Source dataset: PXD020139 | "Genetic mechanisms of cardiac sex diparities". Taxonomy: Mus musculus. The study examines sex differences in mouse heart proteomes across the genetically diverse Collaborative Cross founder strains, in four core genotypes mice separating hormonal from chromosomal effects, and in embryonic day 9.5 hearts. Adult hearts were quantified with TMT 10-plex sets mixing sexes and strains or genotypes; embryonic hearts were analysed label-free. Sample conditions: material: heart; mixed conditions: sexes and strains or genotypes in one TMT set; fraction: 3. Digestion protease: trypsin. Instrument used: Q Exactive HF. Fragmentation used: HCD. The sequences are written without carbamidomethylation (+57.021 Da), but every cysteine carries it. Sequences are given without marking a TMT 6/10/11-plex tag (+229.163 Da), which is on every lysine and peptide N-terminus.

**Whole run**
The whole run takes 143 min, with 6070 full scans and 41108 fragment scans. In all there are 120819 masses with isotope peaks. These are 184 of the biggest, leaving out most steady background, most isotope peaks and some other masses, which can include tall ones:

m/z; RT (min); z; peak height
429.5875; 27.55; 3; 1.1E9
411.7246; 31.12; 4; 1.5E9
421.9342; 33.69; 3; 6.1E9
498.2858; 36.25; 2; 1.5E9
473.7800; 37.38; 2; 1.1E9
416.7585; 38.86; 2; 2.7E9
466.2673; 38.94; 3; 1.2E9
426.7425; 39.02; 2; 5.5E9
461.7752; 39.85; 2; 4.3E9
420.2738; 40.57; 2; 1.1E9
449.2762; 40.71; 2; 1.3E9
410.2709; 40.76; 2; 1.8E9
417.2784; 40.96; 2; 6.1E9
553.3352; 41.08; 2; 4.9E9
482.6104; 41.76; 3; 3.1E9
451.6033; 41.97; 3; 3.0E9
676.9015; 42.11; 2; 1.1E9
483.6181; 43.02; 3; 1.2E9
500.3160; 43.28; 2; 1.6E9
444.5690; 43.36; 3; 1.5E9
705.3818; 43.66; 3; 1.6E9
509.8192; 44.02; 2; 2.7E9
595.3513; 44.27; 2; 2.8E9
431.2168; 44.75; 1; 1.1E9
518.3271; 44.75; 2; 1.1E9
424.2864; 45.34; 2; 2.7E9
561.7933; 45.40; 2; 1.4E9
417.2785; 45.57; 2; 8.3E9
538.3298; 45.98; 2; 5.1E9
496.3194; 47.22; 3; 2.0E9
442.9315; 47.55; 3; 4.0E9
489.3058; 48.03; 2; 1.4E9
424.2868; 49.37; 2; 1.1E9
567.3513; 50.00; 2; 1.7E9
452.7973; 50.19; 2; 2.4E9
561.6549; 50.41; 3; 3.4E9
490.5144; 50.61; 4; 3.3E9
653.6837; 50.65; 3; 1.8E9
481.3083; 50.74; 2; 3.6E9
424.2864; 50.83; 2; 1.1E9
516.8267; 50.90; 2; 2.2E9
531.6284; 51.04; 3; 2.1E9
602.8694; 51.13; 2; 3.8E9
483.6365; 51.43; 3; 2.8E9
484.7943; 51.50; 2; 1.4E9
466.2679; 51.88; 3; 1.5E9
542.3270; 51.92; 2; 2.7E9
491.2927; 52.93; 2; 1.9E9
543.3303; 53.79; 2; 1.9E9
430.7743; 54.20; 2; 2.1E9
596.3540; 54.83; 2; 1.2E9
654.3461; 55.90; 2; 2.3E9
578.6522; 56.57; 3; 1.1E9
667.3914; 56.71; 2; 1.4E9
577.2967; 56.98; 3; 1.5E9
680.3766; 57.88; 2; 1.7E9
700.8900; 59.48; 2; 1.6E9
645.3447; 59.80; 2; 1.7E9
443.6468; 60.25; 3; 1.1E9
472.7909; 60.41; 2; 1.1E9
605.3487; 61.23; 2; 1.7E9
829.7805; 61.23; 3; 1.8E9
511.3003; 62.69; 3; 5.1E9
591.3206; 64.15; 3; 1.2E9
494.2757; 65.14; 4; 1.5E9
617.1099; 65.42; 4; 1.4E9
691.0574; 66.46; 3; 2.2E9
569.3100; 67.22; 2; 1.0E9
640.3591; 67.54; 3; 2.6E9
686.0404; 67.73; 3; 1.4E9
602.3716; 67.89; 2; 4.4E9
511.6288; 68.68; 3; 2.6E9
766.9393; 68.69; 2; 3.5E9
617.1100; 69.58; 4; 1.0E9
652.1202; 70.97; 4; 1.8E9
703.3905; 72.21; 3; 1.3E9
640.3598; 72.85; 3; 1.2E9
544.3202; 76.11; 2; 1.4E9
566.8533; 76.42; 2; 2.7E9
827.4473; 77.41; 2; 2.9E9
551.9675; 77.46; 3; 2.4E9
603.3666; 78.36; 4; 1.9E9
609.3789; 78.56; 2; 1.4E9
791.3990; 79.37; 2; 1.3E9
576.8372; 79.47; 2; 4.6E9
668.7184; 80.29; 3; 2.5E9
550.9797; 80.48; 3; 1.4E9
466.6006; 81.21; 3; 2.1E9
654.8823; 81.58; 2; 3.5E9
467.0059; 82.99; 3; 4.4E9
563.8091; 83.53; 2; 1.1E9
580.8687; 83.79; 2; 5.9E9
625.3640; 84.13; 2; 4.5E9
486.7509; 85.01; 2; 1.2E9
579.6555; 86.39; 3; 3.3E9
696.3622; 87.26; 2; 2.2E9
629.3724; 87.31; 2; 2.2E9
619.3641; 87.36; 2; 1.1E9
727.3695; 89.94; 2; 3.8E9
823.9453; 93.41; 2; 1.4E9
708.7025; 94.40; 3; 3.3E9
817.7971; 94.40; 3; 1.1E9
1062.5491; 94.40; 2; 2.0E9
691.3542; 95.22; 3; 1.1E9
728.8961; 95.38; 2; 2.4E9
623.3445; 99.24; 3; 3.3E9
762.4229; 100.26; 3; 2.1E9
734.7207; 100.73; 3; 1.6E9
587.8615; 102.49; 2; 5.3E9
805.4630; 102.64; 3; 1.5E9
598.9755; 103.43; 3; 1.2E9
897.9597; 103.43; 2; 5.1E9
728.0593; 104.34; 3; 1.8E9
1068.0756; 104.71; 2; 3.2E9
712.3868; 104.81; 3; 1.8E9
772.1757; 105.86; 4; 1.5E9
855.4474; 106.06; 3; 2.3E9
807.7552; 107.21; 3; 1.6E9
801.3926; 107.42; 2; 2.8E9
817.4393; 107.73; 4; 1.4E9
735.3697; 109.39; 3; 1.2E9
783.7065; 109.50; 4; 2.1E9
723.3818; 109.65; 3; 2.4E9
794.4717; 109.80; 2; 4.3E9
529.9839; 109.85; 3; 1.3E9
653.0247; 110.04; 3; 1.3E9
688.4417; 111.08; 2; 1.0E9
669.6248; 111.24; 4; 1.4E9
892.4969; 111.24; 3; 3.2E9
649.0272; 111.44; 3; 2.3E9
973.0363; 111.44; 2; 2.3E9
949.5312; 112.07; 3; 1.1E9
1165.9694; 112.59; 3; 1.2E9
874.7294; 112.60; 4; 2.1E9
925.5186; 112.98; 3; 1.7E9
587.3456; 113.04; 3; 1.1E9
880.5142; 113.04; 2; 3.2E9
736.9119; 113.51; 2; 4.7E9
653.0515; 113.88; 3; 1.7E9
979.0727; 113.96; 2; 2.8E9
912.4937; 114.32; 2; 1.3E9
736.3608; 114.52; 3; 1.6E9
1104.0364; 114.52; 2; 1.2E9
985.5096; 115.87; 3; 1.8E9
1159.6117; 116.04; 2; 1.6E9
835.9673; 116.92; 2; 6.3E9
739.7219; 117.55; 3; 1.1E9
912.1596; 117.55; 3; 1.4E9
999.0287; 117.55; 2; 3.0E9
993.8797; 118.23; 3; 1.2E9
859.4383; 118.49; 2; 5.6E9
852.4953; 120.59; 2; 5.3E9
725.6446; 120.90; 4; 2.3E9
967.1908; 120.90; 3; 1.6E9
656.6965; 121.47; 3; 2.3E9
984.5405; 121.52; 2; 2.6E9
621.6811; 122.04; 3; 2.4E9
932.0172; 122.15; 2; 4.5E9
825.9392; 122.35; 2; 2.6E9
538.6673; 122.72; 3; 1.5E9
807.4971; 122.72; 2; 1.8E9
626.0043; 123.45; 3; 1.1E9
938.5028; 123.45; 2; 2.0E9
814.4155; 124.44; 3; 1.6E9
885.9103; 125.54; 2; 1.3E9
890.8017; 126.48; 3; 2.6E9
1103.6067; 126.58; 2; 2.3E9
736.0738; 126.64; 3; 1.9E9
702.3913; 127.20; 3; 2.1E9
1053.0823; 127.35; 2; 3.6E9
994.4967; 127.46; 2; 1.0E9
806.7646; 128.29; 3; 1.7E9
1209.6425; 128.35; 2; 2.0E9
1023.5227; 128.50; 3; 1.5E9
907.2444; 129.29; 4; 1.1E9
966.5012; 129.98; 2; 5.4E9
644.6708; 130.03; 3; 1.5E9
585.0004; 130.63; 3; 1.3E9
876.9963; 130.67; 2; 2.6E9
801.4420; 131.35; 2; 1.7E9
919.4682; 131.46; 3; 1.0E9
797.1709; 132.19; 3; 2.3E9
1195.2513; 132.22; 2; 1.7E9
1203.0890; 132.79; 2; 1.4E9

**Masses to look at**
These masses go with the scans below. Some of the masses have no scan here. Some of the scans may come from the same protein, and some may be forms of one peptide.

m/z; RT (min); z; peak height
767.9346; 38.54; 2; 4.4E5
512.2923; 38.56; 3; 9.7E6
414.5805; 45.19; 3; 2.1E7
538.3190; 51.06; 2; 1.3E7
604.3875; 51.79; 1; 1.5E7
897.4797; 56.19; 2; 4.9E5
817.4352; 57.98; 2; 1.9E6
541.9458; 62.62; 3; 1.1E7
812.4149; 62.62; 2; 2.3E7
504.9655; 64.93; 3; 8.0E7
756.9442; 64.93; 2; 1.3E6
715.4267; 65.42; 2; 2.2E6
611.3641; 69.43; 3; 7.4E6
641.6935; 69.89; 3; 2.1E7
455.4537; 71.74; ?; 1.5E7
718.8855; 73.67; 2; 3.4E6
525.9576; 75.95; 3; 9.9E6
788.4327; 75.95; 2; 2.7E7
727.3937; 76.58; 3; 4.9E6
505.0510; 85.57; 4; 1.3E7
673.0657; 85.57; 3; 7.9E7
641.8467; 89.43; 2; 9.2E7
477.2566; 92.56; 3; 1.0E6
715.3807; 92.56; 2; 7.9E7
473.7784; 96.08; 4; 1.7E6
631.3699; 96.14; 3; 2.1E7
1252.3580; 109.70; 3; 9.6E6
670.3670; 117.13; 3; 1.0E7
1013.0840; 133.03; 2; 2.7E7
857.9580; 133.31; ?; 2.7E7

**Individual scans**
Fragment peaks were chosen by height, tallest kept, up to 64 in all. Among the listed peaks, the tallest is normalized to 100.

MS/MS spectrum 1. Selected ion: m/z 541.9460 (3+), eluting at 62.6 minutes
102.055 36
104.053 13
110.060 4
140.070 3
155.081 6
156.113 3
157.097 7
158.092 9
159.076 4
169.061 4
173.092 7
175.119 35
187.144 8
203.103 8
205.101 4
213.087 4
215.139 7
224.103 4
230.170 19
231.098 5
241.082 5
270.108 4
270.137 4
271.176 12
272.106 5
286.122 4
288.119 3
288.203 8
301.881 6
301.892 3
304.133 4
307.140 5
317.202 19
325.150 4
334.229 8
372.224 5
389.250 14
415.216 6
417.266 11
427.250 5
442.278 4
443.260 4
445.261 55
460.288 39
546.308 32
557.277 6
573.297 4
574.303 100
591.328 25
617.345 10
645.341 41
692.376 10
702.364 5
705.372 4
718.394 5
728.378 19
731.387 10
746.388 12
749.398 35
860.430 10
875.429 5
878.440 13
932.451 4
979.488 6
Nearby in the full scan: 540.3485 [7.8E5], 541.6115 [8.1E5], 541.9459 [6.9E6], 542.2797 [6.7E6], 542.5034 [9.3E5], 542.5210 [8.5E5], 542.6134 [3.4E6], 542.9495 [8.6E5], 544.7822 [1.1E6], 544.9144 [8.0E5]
Peaks accounted for:
175.119  y1 +R
288.203  y2 +L
389.250  y3 +T
460.288  y4 +A
591.328  y5 +M
692.376  y6 +T
749.398  y7 +G
878.440  y8 +E
979.488  y9 +T
317.202  b1 +S
445.261  b2 +Q
574.303  b3 +E
645.341  b4 +A
746.388  b5 +T
875.429  b6 +E
932.451  b7 +G
158.092  y1-NH3
271.176  y2-NH3
372.224  y3-NH3
442.278  y4-H2O
443.260  y4-NH3
731.387  y7-H2O
860.430  y8-H2O
427.250  b2-H2O
557.277  b3-NH3
728.378  b5-H2O
417.266  a2
546.308  a3
617.345  a4
718.394  a5
155.081  int AT-H2O
159.076  int GT
173.092  int AT
187.144  int TL-CO
203.103  int TE-CO
213.087  int TE-H2O
215.139  int TL
231.098  int TE
270.108  int TEG-H2O
286.122  int TMA-H2O
288.119  int TEG
304.133  int TMA
102.055  imm(E)
104.053  imm(M)
230.170  whole tag
Rank 1: SQEATEGTMATLR - almost certain

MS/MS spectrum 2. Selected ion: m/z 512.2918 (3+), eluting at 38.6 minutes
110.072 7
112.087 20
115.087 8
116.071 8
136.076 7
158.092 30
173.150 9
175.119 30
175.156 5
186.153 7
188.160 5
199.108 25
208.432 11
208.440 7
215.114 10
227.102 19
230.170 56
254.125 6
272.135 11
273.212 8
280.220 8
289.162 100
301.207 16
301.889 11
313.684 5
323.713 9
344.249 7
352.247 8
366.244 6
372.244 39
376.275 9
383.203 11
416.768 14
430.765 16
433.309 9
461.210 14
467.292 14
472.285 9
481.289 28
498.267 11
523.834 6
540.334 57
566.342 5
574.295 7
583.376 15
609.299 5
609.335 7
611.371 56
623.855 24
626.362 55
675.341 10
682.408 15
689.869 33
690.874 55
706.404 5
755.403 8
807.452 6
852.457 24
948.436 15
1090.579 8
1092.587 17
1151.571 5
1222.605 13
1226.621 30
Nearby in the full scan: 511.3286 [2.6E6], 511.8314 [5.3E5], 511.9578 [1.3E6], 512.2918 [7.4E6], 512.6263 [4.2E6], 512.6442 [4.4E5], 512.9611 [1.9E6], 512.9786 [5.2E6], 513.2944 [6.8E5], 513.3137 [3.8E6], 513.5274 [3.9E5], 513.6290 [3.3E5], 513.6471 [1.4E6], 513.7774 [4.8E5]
Peaks accounted for:
175.119  y1 +R
289.162  y3 +GG
461.210  y5 +GD
574.295  y6 +L
675.341  y7 +T
948.436  y10 +GSE
366.244  b3^2+ +KGS
430.765  b4^2+ +E
481.289  b5^2+ +T
566.342  b7^2+ +LG
623.855  b8^2+ +D
158.092  y1-NH3
215.114  y2-NH3
272.135  y3-NH3
472.285  b5-H2O^2+
112.087  imm(R-NH3)
230.170  whole tag
Rank 1: KGSETLGDGGR - almost certain

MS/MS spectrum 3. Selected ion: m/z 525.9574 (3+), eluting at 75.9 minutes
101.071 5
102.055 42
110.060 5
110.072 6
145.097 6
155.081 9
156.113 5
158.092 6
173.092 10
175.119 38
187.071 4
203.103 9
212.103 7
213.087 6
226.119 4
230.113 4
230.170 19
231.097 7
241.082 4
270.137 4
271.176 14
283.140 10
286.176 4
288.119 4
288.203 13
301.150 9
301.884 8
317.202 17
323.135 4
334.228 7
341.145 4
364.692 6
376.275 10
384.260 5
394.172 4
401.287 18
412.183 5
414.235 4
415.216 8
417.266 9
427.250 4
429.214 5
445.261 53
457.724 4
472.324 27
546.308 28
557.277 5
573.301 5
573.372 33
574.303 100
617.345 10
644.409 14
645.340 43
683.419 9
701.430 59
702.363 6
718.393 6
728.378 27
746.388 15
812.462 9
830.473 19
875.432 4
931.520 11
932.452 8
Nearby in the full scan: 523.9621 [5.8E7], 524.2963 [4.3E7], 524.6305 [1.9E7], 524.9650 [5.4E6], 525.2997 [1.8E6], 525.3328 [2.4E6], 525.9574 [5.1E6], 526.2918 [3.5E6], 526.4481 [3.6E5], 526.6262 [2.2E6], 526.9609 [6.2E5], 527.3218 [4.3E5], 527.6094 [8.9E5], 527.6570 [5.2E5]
Peaks accounted for:
175.119  y1 +R
288.203  y2 +L
401.287  y3 +I
472.324  y4 +A
573.372  y5 +T
644.409  y6 +A
701.430  y7 +G
830.473  y8 +E
931.520  y9 +T
317.202  b1 +S
445.261  b2 +Q
574.303  b3 +E
645.340  b4 +A
746.388  b5 +T
875.432  b6 +E
932.452  b7 +G
158.092  y1-NH3
271.176  y2-NH3
384.260  y3-NH3
683.419  y7-H2O
812.462  y8-H2O
427.250  b2-H2O
557.277  b3-NH3
728.378  b5-H2O
417.266  a2
546.308  a3
617.345  a4
718.393  a5
145.097  int AT-CO
155.081  int AT-H2O
173.092  int AT
187.071  int EG
203.103  int TE-CO
212.103  int GAT-H2O
213.087  int TE-H2O
230.113  int GAT
231.097  int TE
286.176  int TAI
288.119  int TEG
301.150  int GATA
101.071  imm(Q)
102.055  imm(E)
230.170  whole tag
Rank 1: SQEATEGATAILR - almost certain

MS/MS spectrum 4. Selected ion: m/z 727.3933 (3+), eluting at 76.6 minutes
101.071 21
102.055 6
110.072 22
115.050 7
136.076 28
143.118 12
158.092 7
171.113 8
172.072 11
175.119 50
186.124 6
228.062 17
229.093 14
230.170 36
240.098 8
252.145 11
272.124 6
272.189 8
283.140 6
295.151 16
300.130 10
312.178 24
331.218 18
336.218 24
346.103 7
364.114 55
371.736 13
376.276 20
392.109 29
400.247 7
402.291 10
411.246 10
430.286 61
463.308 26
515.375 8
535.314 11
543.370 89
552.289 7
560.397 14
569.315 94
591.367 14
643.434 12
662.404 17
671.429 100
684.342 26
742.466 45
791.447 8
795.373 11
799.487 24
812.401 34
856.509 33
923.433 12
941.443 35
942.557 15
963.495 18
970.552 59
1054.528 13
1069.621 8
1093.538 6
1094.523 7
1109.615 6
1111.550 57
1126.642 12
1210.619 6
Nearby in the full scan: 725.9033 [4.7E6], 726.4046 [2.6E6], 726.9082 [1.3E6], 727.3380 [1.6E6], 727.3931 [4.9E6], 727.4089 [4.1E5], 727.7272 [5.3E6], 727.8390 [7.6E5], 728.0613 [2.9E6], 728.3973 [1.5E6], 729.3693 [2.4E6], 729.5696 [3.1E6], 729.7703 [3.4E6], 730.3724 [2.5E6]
Peaks accounted for:
175.119  y1 +R
312.178  y2 +H
411.246  y3 +V
569.315  y5 +GT
684.342  y6 +D
812.401  y7 +Q
941.443  y8 +E
1054.528  y9 +L
1111.550  y10 +G
1210.619  y11 +V
331.218  b1 +T
430.286  b2 +V
543.370  b3 +L
671.429  b4 +Q
742.466  b5 +A
799.487  b6 +G
856.509  b7 +G
970.552  b8 +N
1069.621  b9 +V
1126.642  b10 +G
158.092  y1-NH3
295.151  y2-NH3
552.289  y5-NH3
795.373  y7-NH3
923.433  y8-H2O
1093.538  y10-H2O
1094.523  y10-NH3
1109.615  b10-NH3
402.291  a2
515.375  a3
643.434  a4
942.557  a8
115.050  int GG
143.118  int GL-CO
171.113  int GL
172.072  int GN
229.093  int GGN
300.130  int AGGN
101.071  imm(Q)
102.055  imm(E)
110.072  imm(H)
230.170  whole tag
Rank 1: TVLQAGGNVGLEQDGTVHR - almost certain

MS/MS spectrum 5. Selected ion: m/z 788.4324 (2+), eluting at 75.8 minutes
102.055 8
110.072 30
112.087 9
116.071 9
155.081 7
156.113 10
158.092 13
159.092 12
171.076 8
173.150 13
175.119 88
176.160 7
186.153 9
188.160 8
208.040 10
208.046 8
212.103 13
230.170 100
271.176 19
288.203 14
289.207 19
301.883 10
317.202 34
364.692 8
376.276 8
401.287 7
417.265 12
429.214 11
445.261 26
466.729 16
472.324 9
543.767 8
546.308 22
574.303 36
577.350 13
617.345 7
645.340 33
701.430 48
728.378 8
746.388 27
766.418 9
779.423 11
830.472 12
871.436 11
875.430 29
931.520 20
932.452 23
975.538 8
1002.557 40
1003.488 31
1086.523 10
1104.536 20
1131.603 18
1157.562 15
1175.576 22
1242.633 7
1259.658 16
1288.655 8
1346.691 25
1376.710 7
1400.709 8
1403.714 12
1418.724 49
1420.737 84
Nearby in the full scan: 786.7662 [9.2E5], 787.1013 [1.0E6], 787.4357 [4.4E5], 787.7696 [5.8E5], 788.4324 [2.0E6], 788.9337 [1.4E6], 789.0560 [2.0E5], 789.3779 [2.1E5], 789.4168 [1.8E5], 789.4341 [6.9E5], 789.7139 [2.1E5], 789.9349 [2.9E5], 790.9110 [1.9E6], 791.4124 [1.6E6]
Same neutral mass as scan 3, in a different charge state and at about the same time. Recurring here: scan 3's b7, y1, y2, y3, y4, y7, y8 and y9.
Peaks accounted for:
175.119  y1 +R
288.203  y2 +L
401.287  y3 +I
472.324  y4 +A
701.430  y7 +GAT
830.472  y8 +E
931.520  y9 +T
1002.557  y10 +A
1131.603  y11 +E
1259.658  y12 +Q
317.202  b1 +S
445.261  b2 +Q
574.303  b3 +E
645.340  b4 +A
746.388  b5 +T
875.430  b6 +E
932.452  b7 +G
1003.488  b8 +A
1104.536  b9 +T
1175.576  b10 +A
1288.655  b11 +I
158.092  y1-NH3
271.176  y2-NH3
1242.633  y12-NH3
728.378  b5-H2O
1086.523  b9-H2O
1157.562  b10-H2O
289.207  a1
417.265  a2
546.308  a3
617.345  a4
779.423  precursor-H2O^2+
102.055  imm(E)
112.087  imm(R-NH3)
230.170  whole tag
Rank 1: SQEATEGATAILR - almost certain

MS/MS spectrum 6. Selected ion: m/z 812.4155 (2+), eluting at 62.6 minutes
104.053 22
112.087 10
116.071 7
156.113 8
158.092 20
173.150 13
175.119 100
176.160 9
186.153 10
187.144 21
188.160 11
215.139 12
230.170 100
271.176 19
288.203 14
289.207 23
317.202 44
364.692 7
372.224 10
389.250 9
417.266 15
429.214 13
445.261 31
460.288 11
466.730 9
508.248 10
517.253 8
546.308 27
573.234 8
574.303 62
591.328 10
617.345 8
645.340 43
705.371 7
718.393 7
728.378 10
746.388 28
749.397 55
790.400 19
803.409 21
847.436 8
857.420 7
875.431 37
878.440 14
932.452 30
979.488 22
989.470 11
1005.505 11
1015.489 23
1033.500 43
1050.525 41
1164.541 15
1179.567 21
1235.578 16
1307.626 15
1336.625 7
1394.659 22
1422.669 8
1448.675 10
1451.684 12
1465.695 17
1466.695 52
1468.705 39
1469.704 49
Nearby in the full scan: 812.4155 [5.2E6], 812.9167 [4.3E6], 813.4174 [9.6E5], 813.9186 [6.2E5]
The same neutral mass as scan 1, in a different charge state and at about the same time. Shared peaks include scan 1's y1, y2, y3, y4, y5, y7, y8 and y9.
Peaks accounted for:
175.119  y1 +R
288.203  y2 +L
389.250  y3 +T
460.288  y4 +A
591.328  y5 +M
749.397  y7 +GT
878.440  y8 +E
979.488  y9 +T
1050.525  y10 +A
1179.567  y11 +E
1307.626  y12 +Q
317.202  b1 +S
445.261  b2 +Q
574.303  b3 +E
645.340  b4 +A
746.388  b5 +T
875.431  b6 +E
932.452  b7 +G
1033.500  b8 +T
1164.541  b9 +M
1235.578  b10 +A
1336.625  b11 +T
158.092  y1-NH3
271.176  y2-NH3
372.224  y3-NH3
517.253  y10-NH3^2+
728.378  b5-H2O
857.420  b6-H2O
1015.489  b8-H2O
289.207  a1
417.266  a2
546.308  a3
617.345  a4
718.393  a5
847.436  a6
1005.505  a8
803.409  precursor-H2O^2+
187.144  int TL-CO
215.139  int TL
104.053  imm(M)
112.087  imm(R-NH3)
230.170  whole tag
Rank 1: SQEATEGTMATLR - almost certain

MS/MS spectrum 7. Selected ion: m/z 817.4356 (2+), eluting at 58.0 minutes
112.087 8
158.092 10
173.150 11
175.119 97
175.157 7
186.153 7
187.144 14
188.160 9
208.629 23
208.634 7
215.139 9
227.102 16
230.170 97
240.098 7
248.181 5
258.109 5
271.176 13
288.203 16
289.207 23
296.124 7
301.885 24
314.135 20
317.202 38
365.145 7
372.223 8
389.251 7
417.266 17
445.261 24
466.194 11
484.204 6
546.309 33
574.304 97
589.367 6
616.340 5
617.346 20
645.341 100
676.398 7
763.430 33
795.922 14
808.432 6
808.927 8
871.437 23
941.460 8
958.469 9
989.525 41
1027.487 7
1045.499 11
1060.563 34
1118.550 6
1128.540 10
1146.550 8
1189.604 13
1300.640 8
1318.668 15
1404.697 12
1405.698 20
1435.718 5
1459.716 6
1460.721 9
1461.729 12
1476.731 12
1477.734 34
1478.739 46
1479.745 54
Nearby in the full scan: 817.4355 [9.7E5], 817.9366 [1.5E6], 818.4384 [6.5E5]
Peaks accounted for:
175.119  y1 +R
288.203  y2 +L
389.251  y3 +T
589.367  y5 +TV
676.398  y6 +S
763.430  y7 +S
989.525  y9 +PE
1060.563  y10 +A
1189.604  y11 +E
317.202  b1 +S
445.261  b2 +Q
574.304  b3 +E
645.341  b4 +A
871.437  b6 +PE
958.469  b7 +S
1045.499  b8 +S
1146.550  b9 +T
158.092  y1-NH3
271.176  y2-NH3
372.223  y3-NH3
1300.640  y12-NH3
1027.487  b8-H2O
1128.540  b9-H2O
289.207  a1
417.266  a2
546.309  a3
617.346  a4
1118.550  a9
808.432  precursor-H2O^2+
808.927  precursor-NH3^2+
187.144  int TL-CO
215.139  int TL
227.102  int PE
240.098  int QE-H2O
258.109  int QE
296.124  int PES-H2O
314.135  int PES
112.087  imm(R-NH3)
230.170  whole tag
Rank 1: SQEAPESSTVTLR - almost certain

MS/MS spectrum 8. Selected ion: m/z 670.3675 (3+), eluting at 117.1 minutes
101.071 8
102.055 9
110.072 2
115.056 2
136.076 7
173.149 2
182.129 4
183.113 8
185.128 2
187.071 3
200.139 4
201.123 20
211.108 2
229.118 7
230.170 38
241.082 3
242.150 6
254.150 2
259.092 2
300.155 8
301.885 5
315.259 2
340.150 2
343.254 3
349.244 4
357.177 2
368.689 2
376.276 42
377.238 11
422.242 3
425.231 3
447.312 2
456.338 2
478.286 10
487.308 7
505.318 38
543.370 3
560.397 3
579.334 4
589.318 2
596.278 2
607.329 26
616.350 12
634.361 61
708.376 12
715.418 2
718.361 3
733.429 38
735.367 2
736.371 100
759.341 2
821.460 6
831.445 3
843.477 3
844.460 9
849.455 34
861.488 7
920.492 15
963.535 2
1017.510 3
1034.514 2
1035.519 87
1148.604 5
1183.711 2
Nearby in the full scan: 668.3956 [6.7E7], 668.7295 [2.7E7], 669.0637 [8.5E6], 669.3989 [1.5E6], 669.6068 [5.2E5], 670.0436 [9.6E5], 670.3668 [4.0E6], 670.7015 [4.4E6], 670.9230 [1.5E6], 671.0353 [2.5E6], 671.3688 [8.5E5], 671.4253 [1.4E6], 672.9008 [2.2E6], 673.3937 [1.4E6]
Peaks accounted for:
376.276  y1 +K
505.318  y2 +E
634.361  y3 +E
733.429  y4 +V
861.488  y5 +Q
377.238  b1 +F
478.286  b2 +T
607.329  b3 +E
736.371  b4 +E
849.455  b5 +L
920.492  b6 +A
1035.519  b7 +D
1148.604  b8 +L
487.308  y2-H2O
616.350  y3-H2O
715.418  y4-H2O
843.477  y5-H2O
844.460  y5-NH3
422.242  y5-H2O^2+
589.318  b3-H2O
718.361  b4-H2O
831.445  b5-H2O
1017.510  b7-H2O
349.244  a1
579.334  a3
708.376  a4
821.460  a5
185.128  int LA
187.071  int AD
201.123  int DL-CO
229.118  int DL
241.082  int EE-H2O
242.150  int LQ
259.092  int EE
300.155  int LAD
357.177  int DLQ
101.071  imm(Q)
102.055  imm(E)
230.170  whole tag
Rank 1: FTEELADLQVEEK - almost certain

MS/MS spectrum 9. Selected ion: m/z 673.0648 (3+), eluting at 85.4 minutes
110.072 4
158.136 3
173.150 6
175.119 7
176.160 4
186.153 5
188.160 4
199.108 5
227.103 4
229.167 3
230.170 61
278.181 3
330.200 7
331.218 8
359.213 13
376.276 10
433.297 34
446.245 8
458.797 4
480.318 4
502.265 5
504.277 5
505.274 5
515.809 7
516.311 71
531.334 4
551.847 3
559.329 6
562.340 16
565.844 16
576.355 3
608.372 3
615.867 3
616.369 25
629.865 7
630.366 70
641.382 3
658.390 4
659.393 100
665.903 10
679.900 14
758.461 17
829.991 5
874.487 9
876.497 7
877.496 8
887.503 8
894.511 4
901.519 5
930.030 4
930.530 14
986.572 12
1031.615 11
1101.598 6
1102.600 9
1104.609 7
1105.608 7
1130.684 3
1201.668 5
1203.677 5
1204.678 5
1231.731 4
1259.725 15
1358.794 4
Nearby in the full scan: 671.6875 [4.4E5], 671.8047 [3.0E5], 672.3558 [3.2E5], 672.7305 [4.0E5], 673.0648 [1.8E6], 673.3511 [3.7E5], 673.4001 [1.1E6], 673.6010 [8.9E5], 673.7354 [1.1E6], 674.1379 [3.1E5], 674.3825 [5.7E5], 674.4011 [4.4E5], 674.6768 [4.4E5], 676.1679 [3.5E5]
Peaks accounted for:
376.276  y1 +K
433.297  y2 +G
562.340  y3 +E
659.393  y4 +P
330.200  y4^2+
758.461  y5 +V
887.503  y6 +E
986.572  y7 +V
1101.598  y8 +D
829.991  y11^2+ +SLK
359.213  b1 +E
446.245  b2 +S
559.329  b3 +L
458.797  b4^2+ +K
1031.615  b5 +D
516.311  b5^2+
1130.684  b6 +V
565.844  b6^2+
1259.725  b7 +E
630.366  b7^2+
1358.794  b8 +V
679.900  b8^2+
641.382  y4-H2O
331.218  a1
531.334  a3
1231.731  a7
199.108  int PE-CO
227.103  int PE
230.170  whole tag
Rank 1: ESLKDVEVPEGK - almost certain

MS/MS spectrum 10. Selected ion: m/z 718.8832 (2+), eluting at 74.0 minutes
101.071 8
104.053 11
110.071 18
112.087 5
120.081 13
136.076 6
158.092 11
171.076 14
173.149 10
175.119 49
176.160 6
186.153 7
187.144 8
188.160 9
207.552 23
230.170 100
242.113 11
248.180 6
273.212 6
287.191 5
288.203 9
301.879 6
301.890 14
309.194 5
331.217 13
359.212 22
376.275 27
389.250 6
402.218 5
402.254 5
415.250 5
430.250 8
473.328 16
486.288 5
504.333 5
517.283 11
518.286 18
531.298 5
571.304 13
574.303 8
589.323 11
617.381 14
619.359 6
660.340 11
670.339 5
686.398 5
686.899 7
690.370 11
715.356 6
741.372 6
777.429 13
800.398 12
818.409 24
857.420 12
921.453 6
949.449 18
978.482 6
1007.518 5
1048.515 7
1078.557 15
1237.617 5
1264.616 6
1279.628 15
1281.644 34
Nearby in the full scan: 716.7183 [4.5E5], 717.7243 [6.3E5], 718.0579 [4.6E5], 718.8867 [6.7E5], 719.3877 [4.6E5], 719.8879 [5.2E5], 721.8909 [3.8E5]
Peaks accounted for:
175.119  y1 +R
288.203  y2 +L
389.250  y3 +T
619.359  y5 +MV
777.429  y7 +GT
1007.518  y9 +TE
1078.557  y10 +A
359.212  b1 +E
430.250  b2 +A
531.298  b3 +T
660.340  b4 +E
818.409  b6 +GT
949.449  b7 +M
1048.515  b8 +V
158.092  y1-NH3
800.398  b6-H2O
331.217  a1
402.254  a2
921.453  a7
104.053  imm(M)
112.087  imm(R-NH3)
230.170  whole tag
Rank 1: EATEGTMVTLR - almost certain

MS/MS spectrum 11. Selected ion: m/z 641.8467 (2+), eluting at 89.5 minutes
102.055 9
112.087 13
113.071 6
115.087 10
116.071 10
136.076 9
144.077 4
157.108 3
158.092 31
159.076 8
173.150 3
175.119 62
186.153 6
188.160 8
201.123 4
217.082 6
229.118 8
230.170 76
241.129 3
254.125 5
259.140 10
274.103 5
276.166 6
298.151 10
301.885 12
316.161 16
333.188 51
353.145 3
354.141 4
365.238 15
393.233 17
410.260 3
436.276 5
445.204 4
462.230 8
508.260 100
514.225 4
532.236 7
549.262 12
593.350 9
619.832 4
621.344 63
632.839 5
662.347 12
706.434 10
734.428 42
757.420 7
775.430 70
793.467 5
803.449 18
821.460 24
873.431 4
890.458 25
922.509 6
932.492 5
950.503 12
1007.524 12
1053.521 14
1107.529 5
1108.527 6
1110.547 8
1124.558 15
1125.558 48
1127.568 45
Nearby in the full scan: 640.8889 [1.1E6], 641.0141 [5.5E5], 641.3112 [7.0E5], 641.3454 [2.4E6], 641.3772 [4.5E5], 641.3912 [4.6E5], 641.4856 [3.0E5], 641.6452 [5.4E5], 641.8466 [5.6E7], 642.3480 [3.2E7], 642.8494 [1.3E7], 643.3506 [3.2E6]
Peaks accounted for:
175.119  y1 +R
276.166  y2 +T
333.188  y3 +G
462.230  y4 +E
549.262  y5 +S
662.347  y6 +L
775.430  y7 +L
890.458  y8 +D
393.233  b1 +Y
508.260  b2 +D
621.344  b3 +L
734.428  b4 +L
821.460  b5 +S
950.503  b6 +E
1007.524  b7 +G
157.108  y1-H2O
158.092  y1-NH3
259.140  y2-NH3
316.161  y3-NH3
445.204  y4-NH3
532.236  y5-NH3
757.420  y7-H2O
873.431  y8-NH3
803.449  b5-H2O
932.492  b6-H2O
365.238  a1
593.350  a3
706.434  a4
793.467  a5
922.509  a6
632.839  precursor-H2O^2+
159.076  int GT
201.123  int LS
217.082  int SE
229.118  int DL
274.103  int SEG
102.055  imm(E)
112.087  imm(R-NH3)
136.076  imm(Y)
230.170  whole tag
Rank 1: YDLLSEGTR - almost certain

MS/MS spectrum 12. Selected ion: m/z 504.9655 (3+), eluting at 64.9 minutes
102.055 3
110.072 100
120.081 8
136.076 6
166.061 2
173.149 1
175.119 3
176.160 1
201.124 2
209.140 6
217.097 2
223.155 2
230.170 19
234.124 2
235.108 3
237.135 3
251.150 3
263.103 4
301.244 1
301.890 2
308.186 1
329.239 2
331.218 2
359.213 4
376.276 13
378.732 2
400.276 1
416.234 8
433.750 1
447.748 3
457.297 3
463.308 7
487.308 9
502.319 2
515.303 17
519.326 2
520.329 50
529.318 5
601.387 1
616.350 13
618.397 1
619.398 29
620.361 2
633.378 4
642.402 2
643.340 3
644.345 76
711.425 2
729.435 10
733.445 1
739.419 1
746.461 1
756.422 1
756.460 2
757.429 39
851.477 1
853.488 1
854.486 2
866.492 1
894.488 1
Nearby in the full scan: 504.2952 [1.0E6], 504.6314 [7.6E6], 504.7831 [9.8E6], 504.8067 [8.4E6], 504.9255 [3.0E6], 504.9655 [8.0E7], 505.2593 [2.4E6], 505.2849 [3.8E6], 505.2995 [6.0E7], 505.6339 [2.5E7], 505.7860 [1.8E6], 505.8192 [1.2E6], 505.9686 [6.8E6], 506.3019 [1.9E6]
Peaks accounted for:
376.276  y1 +K
463.308  y2 +S
520.329  y3 +G
619.398  y4 +V
756.460  y5 +H
378.732  y5^2+
359.213  b1 +E
416.234  b2 +G
515.303  b3 +V
644.345  b4 +E
757.429  b5 +L
894.488  b6 +H
447.748  b6^2+
223.155  y2-H2O^2+
502.319  y3-H2O
601.387  y4-H2O
739.419  b5-H2O
331.218  a1
487.308  a3
616.350  a4
729.435  a5
866.492  a6
209.140  int HV-CO
237.135  int HV
251.150  int LH
102.055  imm(E)
110.072  imm(H)
230.170  whole tag
Rank 1: EGVELHVGSK - almost certain

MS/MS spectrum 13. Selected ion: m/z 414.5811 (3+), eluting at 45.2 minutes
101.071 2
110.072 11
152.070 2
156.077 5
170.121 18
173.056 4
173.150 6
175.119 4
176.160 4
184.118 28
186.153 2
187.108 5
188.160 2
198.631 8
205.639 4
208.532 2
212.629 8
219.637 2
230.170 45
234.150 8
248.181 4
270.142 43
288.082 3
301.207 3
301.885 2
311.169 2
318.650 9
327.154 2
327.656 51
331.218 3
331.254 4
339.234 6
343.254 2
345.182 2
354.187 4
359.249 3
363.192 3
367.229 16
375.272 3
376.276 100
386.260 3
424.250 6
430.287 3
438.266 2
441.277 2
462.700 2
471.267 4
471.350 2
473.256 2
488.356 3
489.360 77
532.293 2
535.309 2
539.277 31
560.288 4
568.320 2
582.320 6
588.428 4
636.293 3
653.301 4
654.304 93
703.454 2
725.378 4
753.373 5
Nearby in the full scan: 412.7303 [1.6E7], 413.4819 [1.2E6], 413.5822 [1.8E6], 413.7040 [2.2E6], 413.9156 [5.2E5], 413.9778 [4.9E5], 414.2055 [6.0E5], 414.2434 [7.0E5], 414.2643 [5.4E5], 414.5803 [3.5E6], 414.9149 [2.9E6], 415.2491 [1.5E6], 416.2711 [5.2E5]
Peaks accounted for:
376.276  y1 +K
489.360  y2 +L
588.428  y3 +V
703.454  y4 +D
367.229  b1 +H
184.118  b1^2+
424.250  b2 +G
212.629  b2^2+
539.277  b3 +D
270.142  b3^2+
654.304  b4 +D
327.656  b4^2+
753.373  b5 +V
359.249  y1-NH3
471.350  y2-H2O
636.293  b4-H2O
318.650  b4-H2O^2+
339.234  a1
725.378  a5
173.056  int GD
288.082  int GDD
110.072  imm(H)
230.170  whole tag
Rank 1: HGDDVLK - almost certain

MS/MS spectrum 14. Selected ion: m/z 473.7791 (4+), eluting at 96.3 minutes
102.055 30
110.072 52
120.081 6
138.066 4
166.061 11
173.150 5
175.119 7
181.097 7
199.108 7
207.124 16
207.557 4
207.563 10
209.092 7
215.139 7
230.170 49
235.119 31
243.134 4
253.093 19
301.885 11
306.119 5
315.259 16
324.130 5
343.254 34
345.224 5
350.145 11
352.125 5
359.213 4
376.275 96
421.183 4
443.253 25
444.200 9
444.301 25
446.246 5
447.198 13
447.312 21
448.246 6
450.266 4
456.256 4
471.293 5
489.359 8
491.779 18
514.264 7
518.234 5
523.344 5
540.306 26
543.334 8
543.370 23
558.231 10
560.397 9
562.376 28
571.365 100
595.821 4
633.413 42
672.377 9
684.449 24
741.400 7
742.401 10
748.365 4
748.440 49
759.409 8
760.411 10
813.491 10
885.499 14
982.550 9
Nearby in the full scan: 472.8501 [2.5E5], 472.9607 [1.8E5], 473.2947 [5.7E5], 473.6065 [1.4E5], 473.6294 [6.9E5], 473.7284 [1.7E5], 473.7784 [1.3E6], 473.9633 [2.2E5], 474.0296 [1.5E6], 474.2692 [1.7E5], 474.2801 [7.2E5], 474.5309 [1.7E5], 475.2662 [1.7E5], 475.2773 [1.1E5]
Peaks accounted for:
376.275  y1 +K
562.376  y3 +SV
633.413  y4 +A
748.440  y5 +D
885.499  y6 +H
443.253  y6^2+
982.550  y7 +P
491.779  y7^2+
540.306  y8^2+ +P
343.254  b1 +L
571.365  b3 +EV
684.449  b4 +L
813.491  b5 +E
595.821  y9-H2O^2+
315.259  a1
444.301  a2
543.370  a3
207.124  int PH-CO
215.139  int LE-CO
235.119  int PH
243.134  int LE
253.093  int HD
324.130  int HDA
350.145  int PHD
421.183  int PHDA
447.198  int PPHD
518.234  int PPHDA
102.055  imm(E)
110.072  imm(H)
230.170  whole tag
Rank 1: LEVLEPPHDASVK - almost certain

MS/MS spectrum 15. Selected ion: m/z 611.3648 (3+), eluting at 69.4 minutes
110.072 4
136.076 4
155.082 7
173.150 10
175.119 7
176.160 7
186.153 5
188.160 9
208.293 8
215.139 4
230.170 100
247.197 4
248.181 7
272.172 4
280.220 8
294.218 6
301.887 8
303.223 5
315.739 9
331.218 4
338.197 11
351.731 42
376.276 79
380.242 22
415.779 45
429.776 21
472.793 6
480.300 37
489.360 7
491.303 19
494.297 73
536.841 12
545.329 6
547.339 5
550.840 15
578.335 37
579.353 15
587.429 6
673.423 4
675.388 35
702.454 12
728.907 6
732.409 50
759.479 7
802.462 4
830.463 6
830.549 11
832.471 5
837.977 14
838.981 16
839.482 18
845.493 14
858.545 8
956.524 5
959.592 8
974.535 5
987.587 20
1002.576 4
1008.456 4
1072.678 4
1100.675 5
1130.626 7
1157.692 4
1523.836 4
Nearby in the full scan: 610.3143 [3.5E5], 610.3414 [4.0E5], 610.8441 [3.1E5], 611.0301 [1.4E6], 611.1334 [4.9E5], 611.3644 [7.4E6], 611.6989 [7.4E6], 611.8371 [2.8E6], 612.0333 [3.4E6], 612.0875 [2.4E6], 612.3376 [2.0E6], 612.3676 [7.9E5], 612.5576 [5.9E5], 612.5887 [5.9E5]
Peaks accounted for:
376.276  y1 +K
491.303  y2 +D
578.335  y3 +S
675.388  y4 +P
338.197  y4^2+
732.409  y5 +G
845.493  y6 +L
974.535  y7 +E
1130.626  y9 +GV
587.429  b1 +K
294.218  b1^2+
702.454  b2 +D
351.731  b2^2+
759.479  b3 +G
380.242  b3^2+
858.545  b4 +V
429.776  b4^2+
987.587  b5 +E
494.297  b5^2+
1100.675  b6 +L
550.840  b6^2+
1157.692  b7 +G
579.353  b7^2+
728.907  b10^2+ +PSD
956.524  y7-H2O
830.549  a4
959.592  a5
1072.678  a6
155.082  int GP
230.170  whole tag
Rank 1: KDGVELGPSDK - almost certain

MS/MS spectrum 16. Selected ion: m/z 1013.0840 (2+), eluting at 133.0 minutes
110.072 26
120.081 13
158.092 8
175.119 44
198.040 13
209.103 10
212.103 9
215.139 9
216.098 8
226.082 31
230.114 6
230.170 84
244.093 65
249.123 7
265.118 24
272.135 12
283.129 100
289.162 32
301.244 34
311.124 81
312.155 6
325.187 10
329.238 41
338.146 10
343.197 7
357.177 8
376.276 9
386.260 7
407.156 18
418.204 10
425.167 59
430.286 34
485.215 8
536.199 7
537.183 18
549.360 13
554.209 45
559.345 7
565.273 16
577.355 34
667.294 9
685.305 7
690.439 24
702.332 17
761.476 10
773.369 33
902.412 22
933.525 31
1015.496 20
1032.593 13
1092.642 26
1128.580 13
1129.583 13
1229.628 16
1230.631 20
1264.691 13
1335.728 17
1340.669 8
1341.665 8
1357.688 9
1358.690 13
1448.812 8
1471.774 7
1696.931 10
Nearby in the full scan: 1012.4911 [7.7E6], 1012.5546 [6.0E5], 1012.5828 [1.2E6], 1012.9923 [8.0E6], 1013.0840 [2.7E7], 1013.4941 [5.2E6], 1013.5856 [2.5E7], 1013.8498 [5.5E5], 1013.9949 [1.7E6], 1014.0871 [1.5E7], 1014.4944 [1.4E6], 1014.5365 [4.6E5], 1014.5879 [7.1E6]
Peaks accounted for:
175.119  y1 +R
1092.642  y10
1264.691  y12 +GD
1335.728  y13 +A
1448.812  y14 +L
1696.931  y16 +TF
329.238  b1 +V
430.286  b2 +T
577.355  b3 +F
690.439  b4 +L
761.476  b5 +A
933.525  b7 +GD
1032.593  b8 +V
158.092  y1-NH3
559.345  b3-H2O
301.244  a1
549.360  a3
244.093  int AGD
357.177  int LAGD
120.081  imm(F)
230.170  whole tag
Rank 1: VTFLAGDVVTSAFLTVR - almost certain

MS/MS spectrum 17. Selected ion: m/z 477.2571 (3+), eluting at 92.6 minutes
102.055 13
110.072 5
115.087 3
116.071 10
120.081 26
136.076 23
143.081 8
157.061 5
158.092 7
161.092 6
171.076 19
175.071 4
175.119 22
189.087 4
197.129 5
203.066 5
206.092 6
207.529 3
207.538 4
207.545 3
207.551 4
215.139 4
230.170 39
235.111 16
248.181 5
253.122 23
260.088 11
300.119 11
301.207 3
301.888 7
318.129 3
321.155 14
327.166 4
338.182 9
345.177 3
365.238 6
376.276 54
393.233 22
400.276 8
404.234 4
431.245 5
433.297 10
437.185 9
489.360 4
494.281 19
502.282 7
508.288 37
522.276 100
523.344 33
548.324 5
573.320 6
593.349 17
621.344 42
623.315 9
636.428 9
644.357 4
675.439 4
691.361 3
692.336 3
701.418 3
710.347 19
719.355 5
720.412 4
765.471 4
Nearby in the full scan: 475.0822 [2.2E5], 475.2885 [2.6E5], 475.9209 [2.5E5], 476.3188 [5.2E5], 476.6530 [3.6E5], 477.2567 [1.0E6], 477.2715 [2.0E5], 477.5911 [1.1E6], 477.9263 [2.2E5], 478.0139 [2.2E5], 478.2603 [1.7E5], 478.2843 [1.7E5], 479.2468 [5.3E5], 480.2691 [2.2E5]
Peaks accounted for:
175.119  y1 +R
338.182  y2 +Y
508.288  y4 +GL
623.315  y5 +D
710.347  y6 +S
393.233  b1 +Y
522.276  b2 +E
621.344  b3 +V
720.412  b4 +V
158.092  y1-NH3
321.155  y2-NH3
692.336  y6-H2O
365.238  a1
494.281  a2
593.349  a3
175.071  int SD-CO
203.066  int SD
260.088  int SDG
102.055  imm(E)
136.076  imm(Y)
230.170  whole tag
Rank 1: YEVVSDGLYR - almost certain

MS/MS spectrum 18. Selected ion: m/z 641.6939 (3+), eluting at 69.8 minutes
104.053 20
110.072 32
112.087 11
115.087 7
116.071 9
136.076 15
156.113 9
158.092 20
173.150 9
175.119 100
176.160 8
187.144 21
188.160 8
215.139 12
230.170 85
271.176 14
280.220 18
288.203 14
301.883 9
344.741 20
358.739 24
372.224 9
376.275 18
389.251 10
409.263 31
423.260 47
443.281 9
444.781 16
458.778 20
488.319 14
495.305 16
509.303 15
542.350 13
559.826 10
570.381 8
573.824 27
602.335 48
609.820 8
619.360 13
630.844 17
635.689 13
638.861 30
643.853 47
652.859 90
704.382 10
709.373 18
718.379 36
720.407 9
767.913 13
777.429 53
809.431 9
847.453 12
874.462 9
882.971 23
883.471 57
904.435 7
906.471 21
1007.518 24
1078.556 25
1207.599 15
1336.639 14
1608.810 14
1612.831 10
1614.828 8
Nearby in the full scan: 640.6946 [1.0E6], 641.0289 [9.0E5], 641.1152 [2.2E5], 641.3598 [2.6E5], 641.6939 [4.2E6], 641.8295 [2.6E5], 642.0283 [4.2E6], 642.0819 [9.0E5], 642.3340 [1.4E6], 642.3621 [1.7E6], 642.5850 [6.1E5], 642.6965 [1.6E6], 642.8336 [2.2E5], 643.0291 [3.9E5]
Compared with scan 10, this peptide measures about 486.31 Da heavier. Recurring here: that scan's y1, y2, y3, y5, y7, y9 and y10.
Peaks accounted for:
175.119  y1 +R
288.203  y2 +L
389.251  y3 +T
488.319  y4 +V
619.360  y5 +M
720.407  y6 +T
777.429  y7 +G
906.471  y8 +E
1007.518  y9 +T
1078.556  y10 +A
1207.599  y11 +E
1336.639  y12 +E
358.739  b2^2+ +KE
423.260  b3^2+ +E
458.778  b4^2+ +A
509.303  b5^2+ +T
573.824  b6^2+ +E
602.335  b7^2+ +G
652.859  b8^2+ +T
718.379  b9^2+ +M
767.913  b10^2+ +V
158.092  y1-NH3
271.176  y2-NH3
372.224  y3-NH3
643.853  b8-H2O^2+
709.373  b9-H2O^2+
809.431  b11-H2O^2+
635.689  precursor-H2O^3+
187.144  int TL-CO
215.139  int TL
104.053  imm(M)
112.087  imm(R-NH3)
230.170  whole tag
Rank 1: KEEATEGTMVTLR - almost certain

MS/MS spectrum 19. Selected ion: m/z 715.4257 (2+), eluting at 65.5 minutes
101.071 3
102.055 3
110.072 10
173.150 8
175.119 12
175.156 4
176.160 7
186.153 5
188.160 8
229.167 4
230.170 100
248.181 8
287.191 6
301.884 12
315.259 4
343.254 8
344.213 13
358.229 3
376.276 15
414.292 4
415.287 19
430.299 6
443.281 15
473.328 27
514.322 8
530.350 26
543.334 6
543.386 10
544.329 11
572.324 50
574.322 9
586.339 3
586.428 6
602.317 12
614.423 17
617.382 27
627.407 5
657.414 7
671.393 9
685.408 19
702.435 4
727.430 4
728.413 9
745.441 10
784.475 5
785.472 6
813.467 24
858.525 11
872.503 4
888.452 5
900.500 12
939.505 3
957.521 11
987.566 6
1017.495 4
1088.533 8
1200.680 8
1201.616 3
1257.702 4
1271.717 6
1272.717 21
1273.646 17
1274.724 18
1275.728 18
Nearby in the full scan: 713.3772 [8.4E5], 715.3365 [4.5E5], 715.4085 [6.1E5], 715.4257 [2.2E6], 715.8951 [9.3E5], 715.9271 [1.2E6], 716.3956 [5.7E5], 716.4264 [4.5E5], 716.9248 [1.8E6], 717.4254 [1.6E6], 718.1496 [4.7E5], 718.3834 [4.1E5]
Peaks accounted for:
376.276  y1 +K
473.328  y2 +P
530.350  y3 +G
617.382  y4 +S
745.441  y5 +Q
858.525  y6 +L
987.566  y7 +E
287.191  b1 +G
344.213  b2 +G
443.281  b3 +V
572.324  b4 +E
685.408  b5 +L
813.467  b6 +Q
900.500  b7 +S
957.521  b8 +G
727.430  y5-H2O
728.413  y5-NH3
939.505  b8-H2O
415.287  a3
544.329  a4
657.414  a5
785.472  a6
872.503  a7
101.071  imm(Q)
102.055  imm(E)
230.170  whole tag
Rank 1: GGVELQSGPK - almost certain
Further peaks fit a co-eluting peptide: LAEQLSQQER (2+), giving y1 175.119, b2 414.292, b3 543.334, b4 671.393, b5 784.475, y7 888.452, y8 1017.495, y9 1088.533

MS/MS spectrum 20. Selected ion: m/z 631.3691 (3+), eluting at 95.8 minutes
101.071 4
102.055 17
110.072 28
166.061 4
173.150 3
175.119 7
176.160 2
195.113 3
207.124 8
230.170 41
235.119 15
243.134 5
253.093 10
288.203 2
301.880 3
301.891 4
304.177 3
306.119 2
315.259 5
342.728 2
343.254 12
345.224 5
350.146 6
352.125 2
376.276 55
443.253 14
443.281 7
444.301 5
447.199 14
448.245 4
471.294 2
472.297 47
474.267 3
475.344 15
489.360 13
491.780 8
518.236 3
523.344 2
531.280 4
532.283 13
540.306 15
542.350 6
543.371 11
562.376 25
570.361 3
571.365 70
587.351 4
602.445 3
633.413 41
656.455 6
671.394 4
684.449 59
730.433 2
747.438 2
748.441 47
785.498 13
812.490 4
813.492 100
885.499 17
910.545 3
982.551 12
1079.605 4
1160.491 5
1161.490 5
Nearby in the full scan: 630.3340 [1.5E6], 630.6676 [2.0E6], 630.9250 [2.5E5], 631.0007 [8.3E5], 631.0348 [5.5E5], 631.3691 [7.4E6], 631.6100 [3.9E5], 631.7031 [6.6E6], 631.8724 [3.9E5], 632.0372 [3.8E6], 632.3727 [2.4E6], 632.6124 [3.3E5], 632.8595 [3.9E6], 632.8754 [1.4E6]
The same neutral mass as scan 14, at another charge and at about the same time. The peaks in common include scan 14's y3, y4, y5, y6, y6^2+, y7, y7^2+ and y8^2+.
Peaks accounted for:
376.276  y1 +K
475.344  y2 +V
562.376  y3 +S
633.413  y4 +A
748.441  y5 +D
885.499  y6 +H
443.253  y6^2+
982.551  y7 +P
491.780  y7^2+
1079.605  y8 +P
540.306  y8^2+
343.254  b1 +L
472.297  b2 +E
571.365  b3 +V
684.449  b4 +L
813.492  b5 +E
910.545  b6 +P
730.433  y5-H2O
315.259  a1
444.301  a2
543.371  a3
656.455  a4
785.498  a5
195.113  int PP
207.124  int PH-CO
235.119  int PH
243.134  int LE
253.093  int HD
350.146  int PHD
447.199  int PPHD
518.236  int PPHDA
102.055  imm(E)
110.072  imm(H)
230.170  whole tag
Rank 1: LEVLEPPHDASVK - almost certain

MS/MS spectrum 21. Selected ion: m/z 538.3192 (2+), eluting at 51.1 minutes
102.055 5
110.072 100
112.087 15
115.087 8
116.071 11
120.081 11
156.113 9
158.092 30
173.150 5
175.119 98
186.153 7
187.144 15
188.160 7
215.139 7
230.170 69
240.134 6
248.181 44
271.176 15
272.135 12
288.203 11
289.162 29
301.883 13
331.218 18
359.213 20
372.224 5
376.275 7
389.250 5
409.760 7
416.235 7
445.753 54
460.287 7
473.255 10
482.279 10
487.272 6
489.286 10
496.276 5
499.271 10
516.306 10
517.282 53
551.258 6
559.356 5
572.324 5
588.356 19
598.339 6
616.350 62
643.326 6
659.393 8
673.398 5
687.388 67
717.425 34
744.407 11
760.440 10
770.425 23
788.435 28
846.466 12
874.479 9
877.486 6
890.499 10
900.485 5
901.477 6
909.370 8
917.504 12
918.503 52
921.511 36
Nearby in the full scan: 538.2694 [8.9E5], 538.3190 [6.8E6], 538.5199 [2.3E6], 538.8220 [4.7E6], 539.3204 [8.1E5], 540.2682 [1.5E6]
Peaks accounted for:
175.119  y1 +R
288.203  y2 +L
389.250  y3 +T
460.287  y4 +A
559.356  y5 +V
717.425  y7 +GT
359.213  b1 +E
416.235  b2 +G
517.282  b3 +T
616.350  b4 +V
687.388  b5 +A
788.435  b6 +T
158.092  y1-NH3
271.176  y2-NH3
372.224  y3-NH3
499.271  b3-H2O
598.339  b4-H2O
770.425  b6-H2O
331.218  a1
489.286  a3
588.356  a4
659.393  a5
760.440  a6
187.144  int TL-CO
215.139  int TL
102.055  imm(E)
112.087  imm(R-NH3)
230.170  whole tag
Rank 1: EGTVATLR - almost certain

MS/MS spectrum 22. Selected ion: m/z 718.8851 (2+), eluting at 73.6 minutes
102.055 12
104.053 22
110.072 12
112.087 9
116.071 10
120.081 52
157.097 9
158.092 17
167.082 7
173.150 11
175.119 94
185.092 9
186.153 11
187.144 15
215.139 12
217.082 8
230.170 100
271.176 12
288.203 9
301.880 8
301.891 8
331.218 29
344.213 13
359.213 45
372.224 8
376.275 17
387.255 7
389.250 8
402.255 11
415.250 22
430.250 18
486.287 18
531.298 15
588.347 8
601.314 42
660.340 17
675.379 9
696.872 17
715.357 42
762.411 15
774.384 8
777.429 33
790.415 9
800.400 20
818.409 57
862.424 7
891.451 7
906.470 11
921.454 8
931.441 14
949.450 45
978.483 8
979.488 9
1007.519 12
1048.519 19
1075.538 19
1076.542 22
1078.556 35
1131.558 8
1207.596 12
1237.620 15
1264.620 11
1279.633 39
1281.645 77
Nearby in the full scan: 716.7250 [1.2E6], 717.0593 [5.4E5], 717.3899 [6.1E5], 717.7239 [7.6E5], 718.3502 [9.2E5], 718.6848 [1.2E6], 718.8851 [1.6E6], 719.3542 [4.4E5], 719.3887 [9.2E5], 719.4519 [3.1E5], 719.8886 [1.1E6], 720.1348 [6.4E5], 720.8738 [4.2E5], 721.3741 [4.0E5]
The same precursor as scan 10 and at about the same time. Recurring here: scan 10's b7, b8, y1, y2, y3, y7, y9 and y10.
Peaks accounted for:
175.119  y1 +R
288.203  y2 +L
389.250  y3 +T
777.429  y7
906.470  y8 +E
1007.519  y9 +T
1078.556  y10 +A
359.213  b1 +E
430.250  b2 +A
531.298  b3 +T
660.340  b4 +E
818.409  b6 +GT
949.450  b7 +M
1048.519  b8 +V
158.092  y1-NH3
271.176  y2-NH3
372.224  y3-NH3
800.400  b6-H2O
931.441  b7-H2O
1131.558  b9-H2O
331.218  a1
402.255  a2
790.415  a6
921.454  a7
187.144  int TL-CO
215.139  int TL
102.055  imm(E)
104.053  imm(M)
112.087  imm(R-NH3)
230.170  whole tag
Rank 1: EATEGTMVTLR - almost certain

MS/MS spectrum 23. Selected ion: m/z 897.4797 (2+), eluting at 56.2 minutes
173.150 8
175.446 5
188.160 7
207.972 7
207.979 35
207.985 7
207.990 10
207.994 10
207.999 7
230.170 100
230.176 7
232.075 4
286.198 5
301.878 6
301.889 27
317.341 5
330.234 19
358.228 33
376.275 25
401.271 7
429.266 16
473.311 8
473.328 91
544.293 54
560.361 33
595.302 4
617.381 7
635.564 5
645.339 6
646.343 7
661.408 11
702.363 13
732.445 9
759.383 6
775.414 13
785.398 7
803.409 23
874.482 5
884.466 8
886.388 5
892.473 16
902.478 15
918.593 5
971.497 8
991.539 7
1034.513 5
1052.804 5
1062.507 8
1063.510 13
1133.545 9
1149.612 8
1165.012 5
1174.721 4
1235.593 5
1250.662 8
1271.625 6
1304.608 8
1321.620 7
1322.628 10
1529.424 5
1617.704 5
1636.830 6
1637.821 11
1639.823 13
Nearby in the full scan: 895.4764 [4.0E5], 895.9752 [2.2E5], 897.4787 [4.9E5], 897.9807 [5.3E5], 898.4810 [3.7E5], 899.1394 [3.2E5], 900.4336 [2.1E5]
Peaks accounted for:
376.275  y1 +K
473.328  y2 +P
560.361  y3 +S
661.408  y4 +T
732.445  y5 +A
892.473  y6 +C
991.539  y7 +V
1149.612  y9 +GT
1250.662  y10 +T
358.228  b1 +Q
429.266  b2 +A
544.293  b3 +D
645.339  b4 +T
702.363  b5 +G
803.409  b6 +T
902.478  b7 +V
1062.507  b8 +C
1133.545  b9 +A
1321.620  b11 +TS
785.398  b6-H2O
884.466  b7-H2O
1304.608  b11-NH3
330.234  a1
401.271  a2
775.414  a6
874.482  a7
1034.513  a8
232.075  int CA
230.170  whole tag
1322.628  b11 iso1
Rank 1: QADTGTVCATSPK - almost certain

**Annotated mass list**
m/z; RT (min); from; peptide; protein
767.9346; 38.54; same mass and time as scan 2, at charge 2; KGSETLGDGGR; Obscn
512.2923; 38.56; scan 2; KGSETLGDGGR; Obscn
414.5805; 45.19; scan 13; HGDDVLK; Obscn
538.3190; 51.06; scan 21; EGTVATLR; Obscn
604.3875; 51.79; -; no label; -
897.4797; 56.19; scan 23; QADTGTVCATSPK; Obscn
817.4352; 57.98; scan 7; SQEAPESSTVTLR; Obscn
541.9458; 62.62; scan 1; SQEATEGTMATLR; Obscn
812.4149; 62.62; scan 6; SQEATEGTMATLR; Obscn
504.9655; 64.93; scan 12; EGVELHVGSK; Obscn
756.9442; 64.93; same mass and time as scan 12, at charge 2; EGVELHVGSK; Obscn
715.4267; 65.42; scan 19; GGVELQSGPK; Obscn
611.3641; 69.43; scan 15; KDGVELGPSDK; Obscn
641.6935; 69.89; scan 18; KEEATEGTMVTLR; Obscn
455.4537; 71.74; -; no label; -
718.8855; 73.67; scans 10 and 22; EATEGTMVTLR; Obscn
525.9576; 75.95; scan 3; SQEATEGATAILR; Obscn
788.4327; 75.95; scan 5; SQEATEGATAILR; Obscn
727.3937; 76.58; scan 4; TVLQAGGNVGLEQDGTVHR; Obscn
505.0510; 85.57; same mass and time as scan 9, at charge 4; ESLKDVEVPEGK; Obscn
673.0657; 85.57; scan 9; ESLKDVEVPEGK; Obscn
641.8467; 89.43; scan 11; YDLLSEGTR; Obscn
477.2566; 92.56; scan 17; YEVVSDGLYR; Obscn
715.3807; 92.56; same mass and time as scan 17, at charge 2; YEVVSDGLYR; Obscn
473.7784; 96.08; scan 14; LEVLEPPHDASVK; Obscn
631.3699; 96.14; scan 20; LEVLEPPHDASVK; Obscn
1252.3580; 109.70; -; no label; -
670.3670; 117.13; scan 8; FTEELADLQVEEK; Obscn
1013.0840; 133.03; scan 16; VTFLAGDVVTSAFLTVR; Obscn
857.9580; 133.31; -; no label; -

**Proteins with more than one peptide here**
- Scans 1, 2, 3, 4, 5, 6, 7, 8, 9, 10, 11, 12, 13, 14, 15, 16, 17, 18, 19, 20, 21, 22 and 23: 19 peptides of Obscurin (Obscn, A2AAJ9). These scans cover residues 2757-2776, 2849-2867, 3053-3065, 3113-3123, 3304-3312, 3350-3362, 3621-3632, 3651-3657, 3978-3990, 4139-4151, 4252-4262, 4403-4415, 4672-4679, 4755-4767, 5050-5059, 5358-5374 and 5378-5390 of its 8886 residues.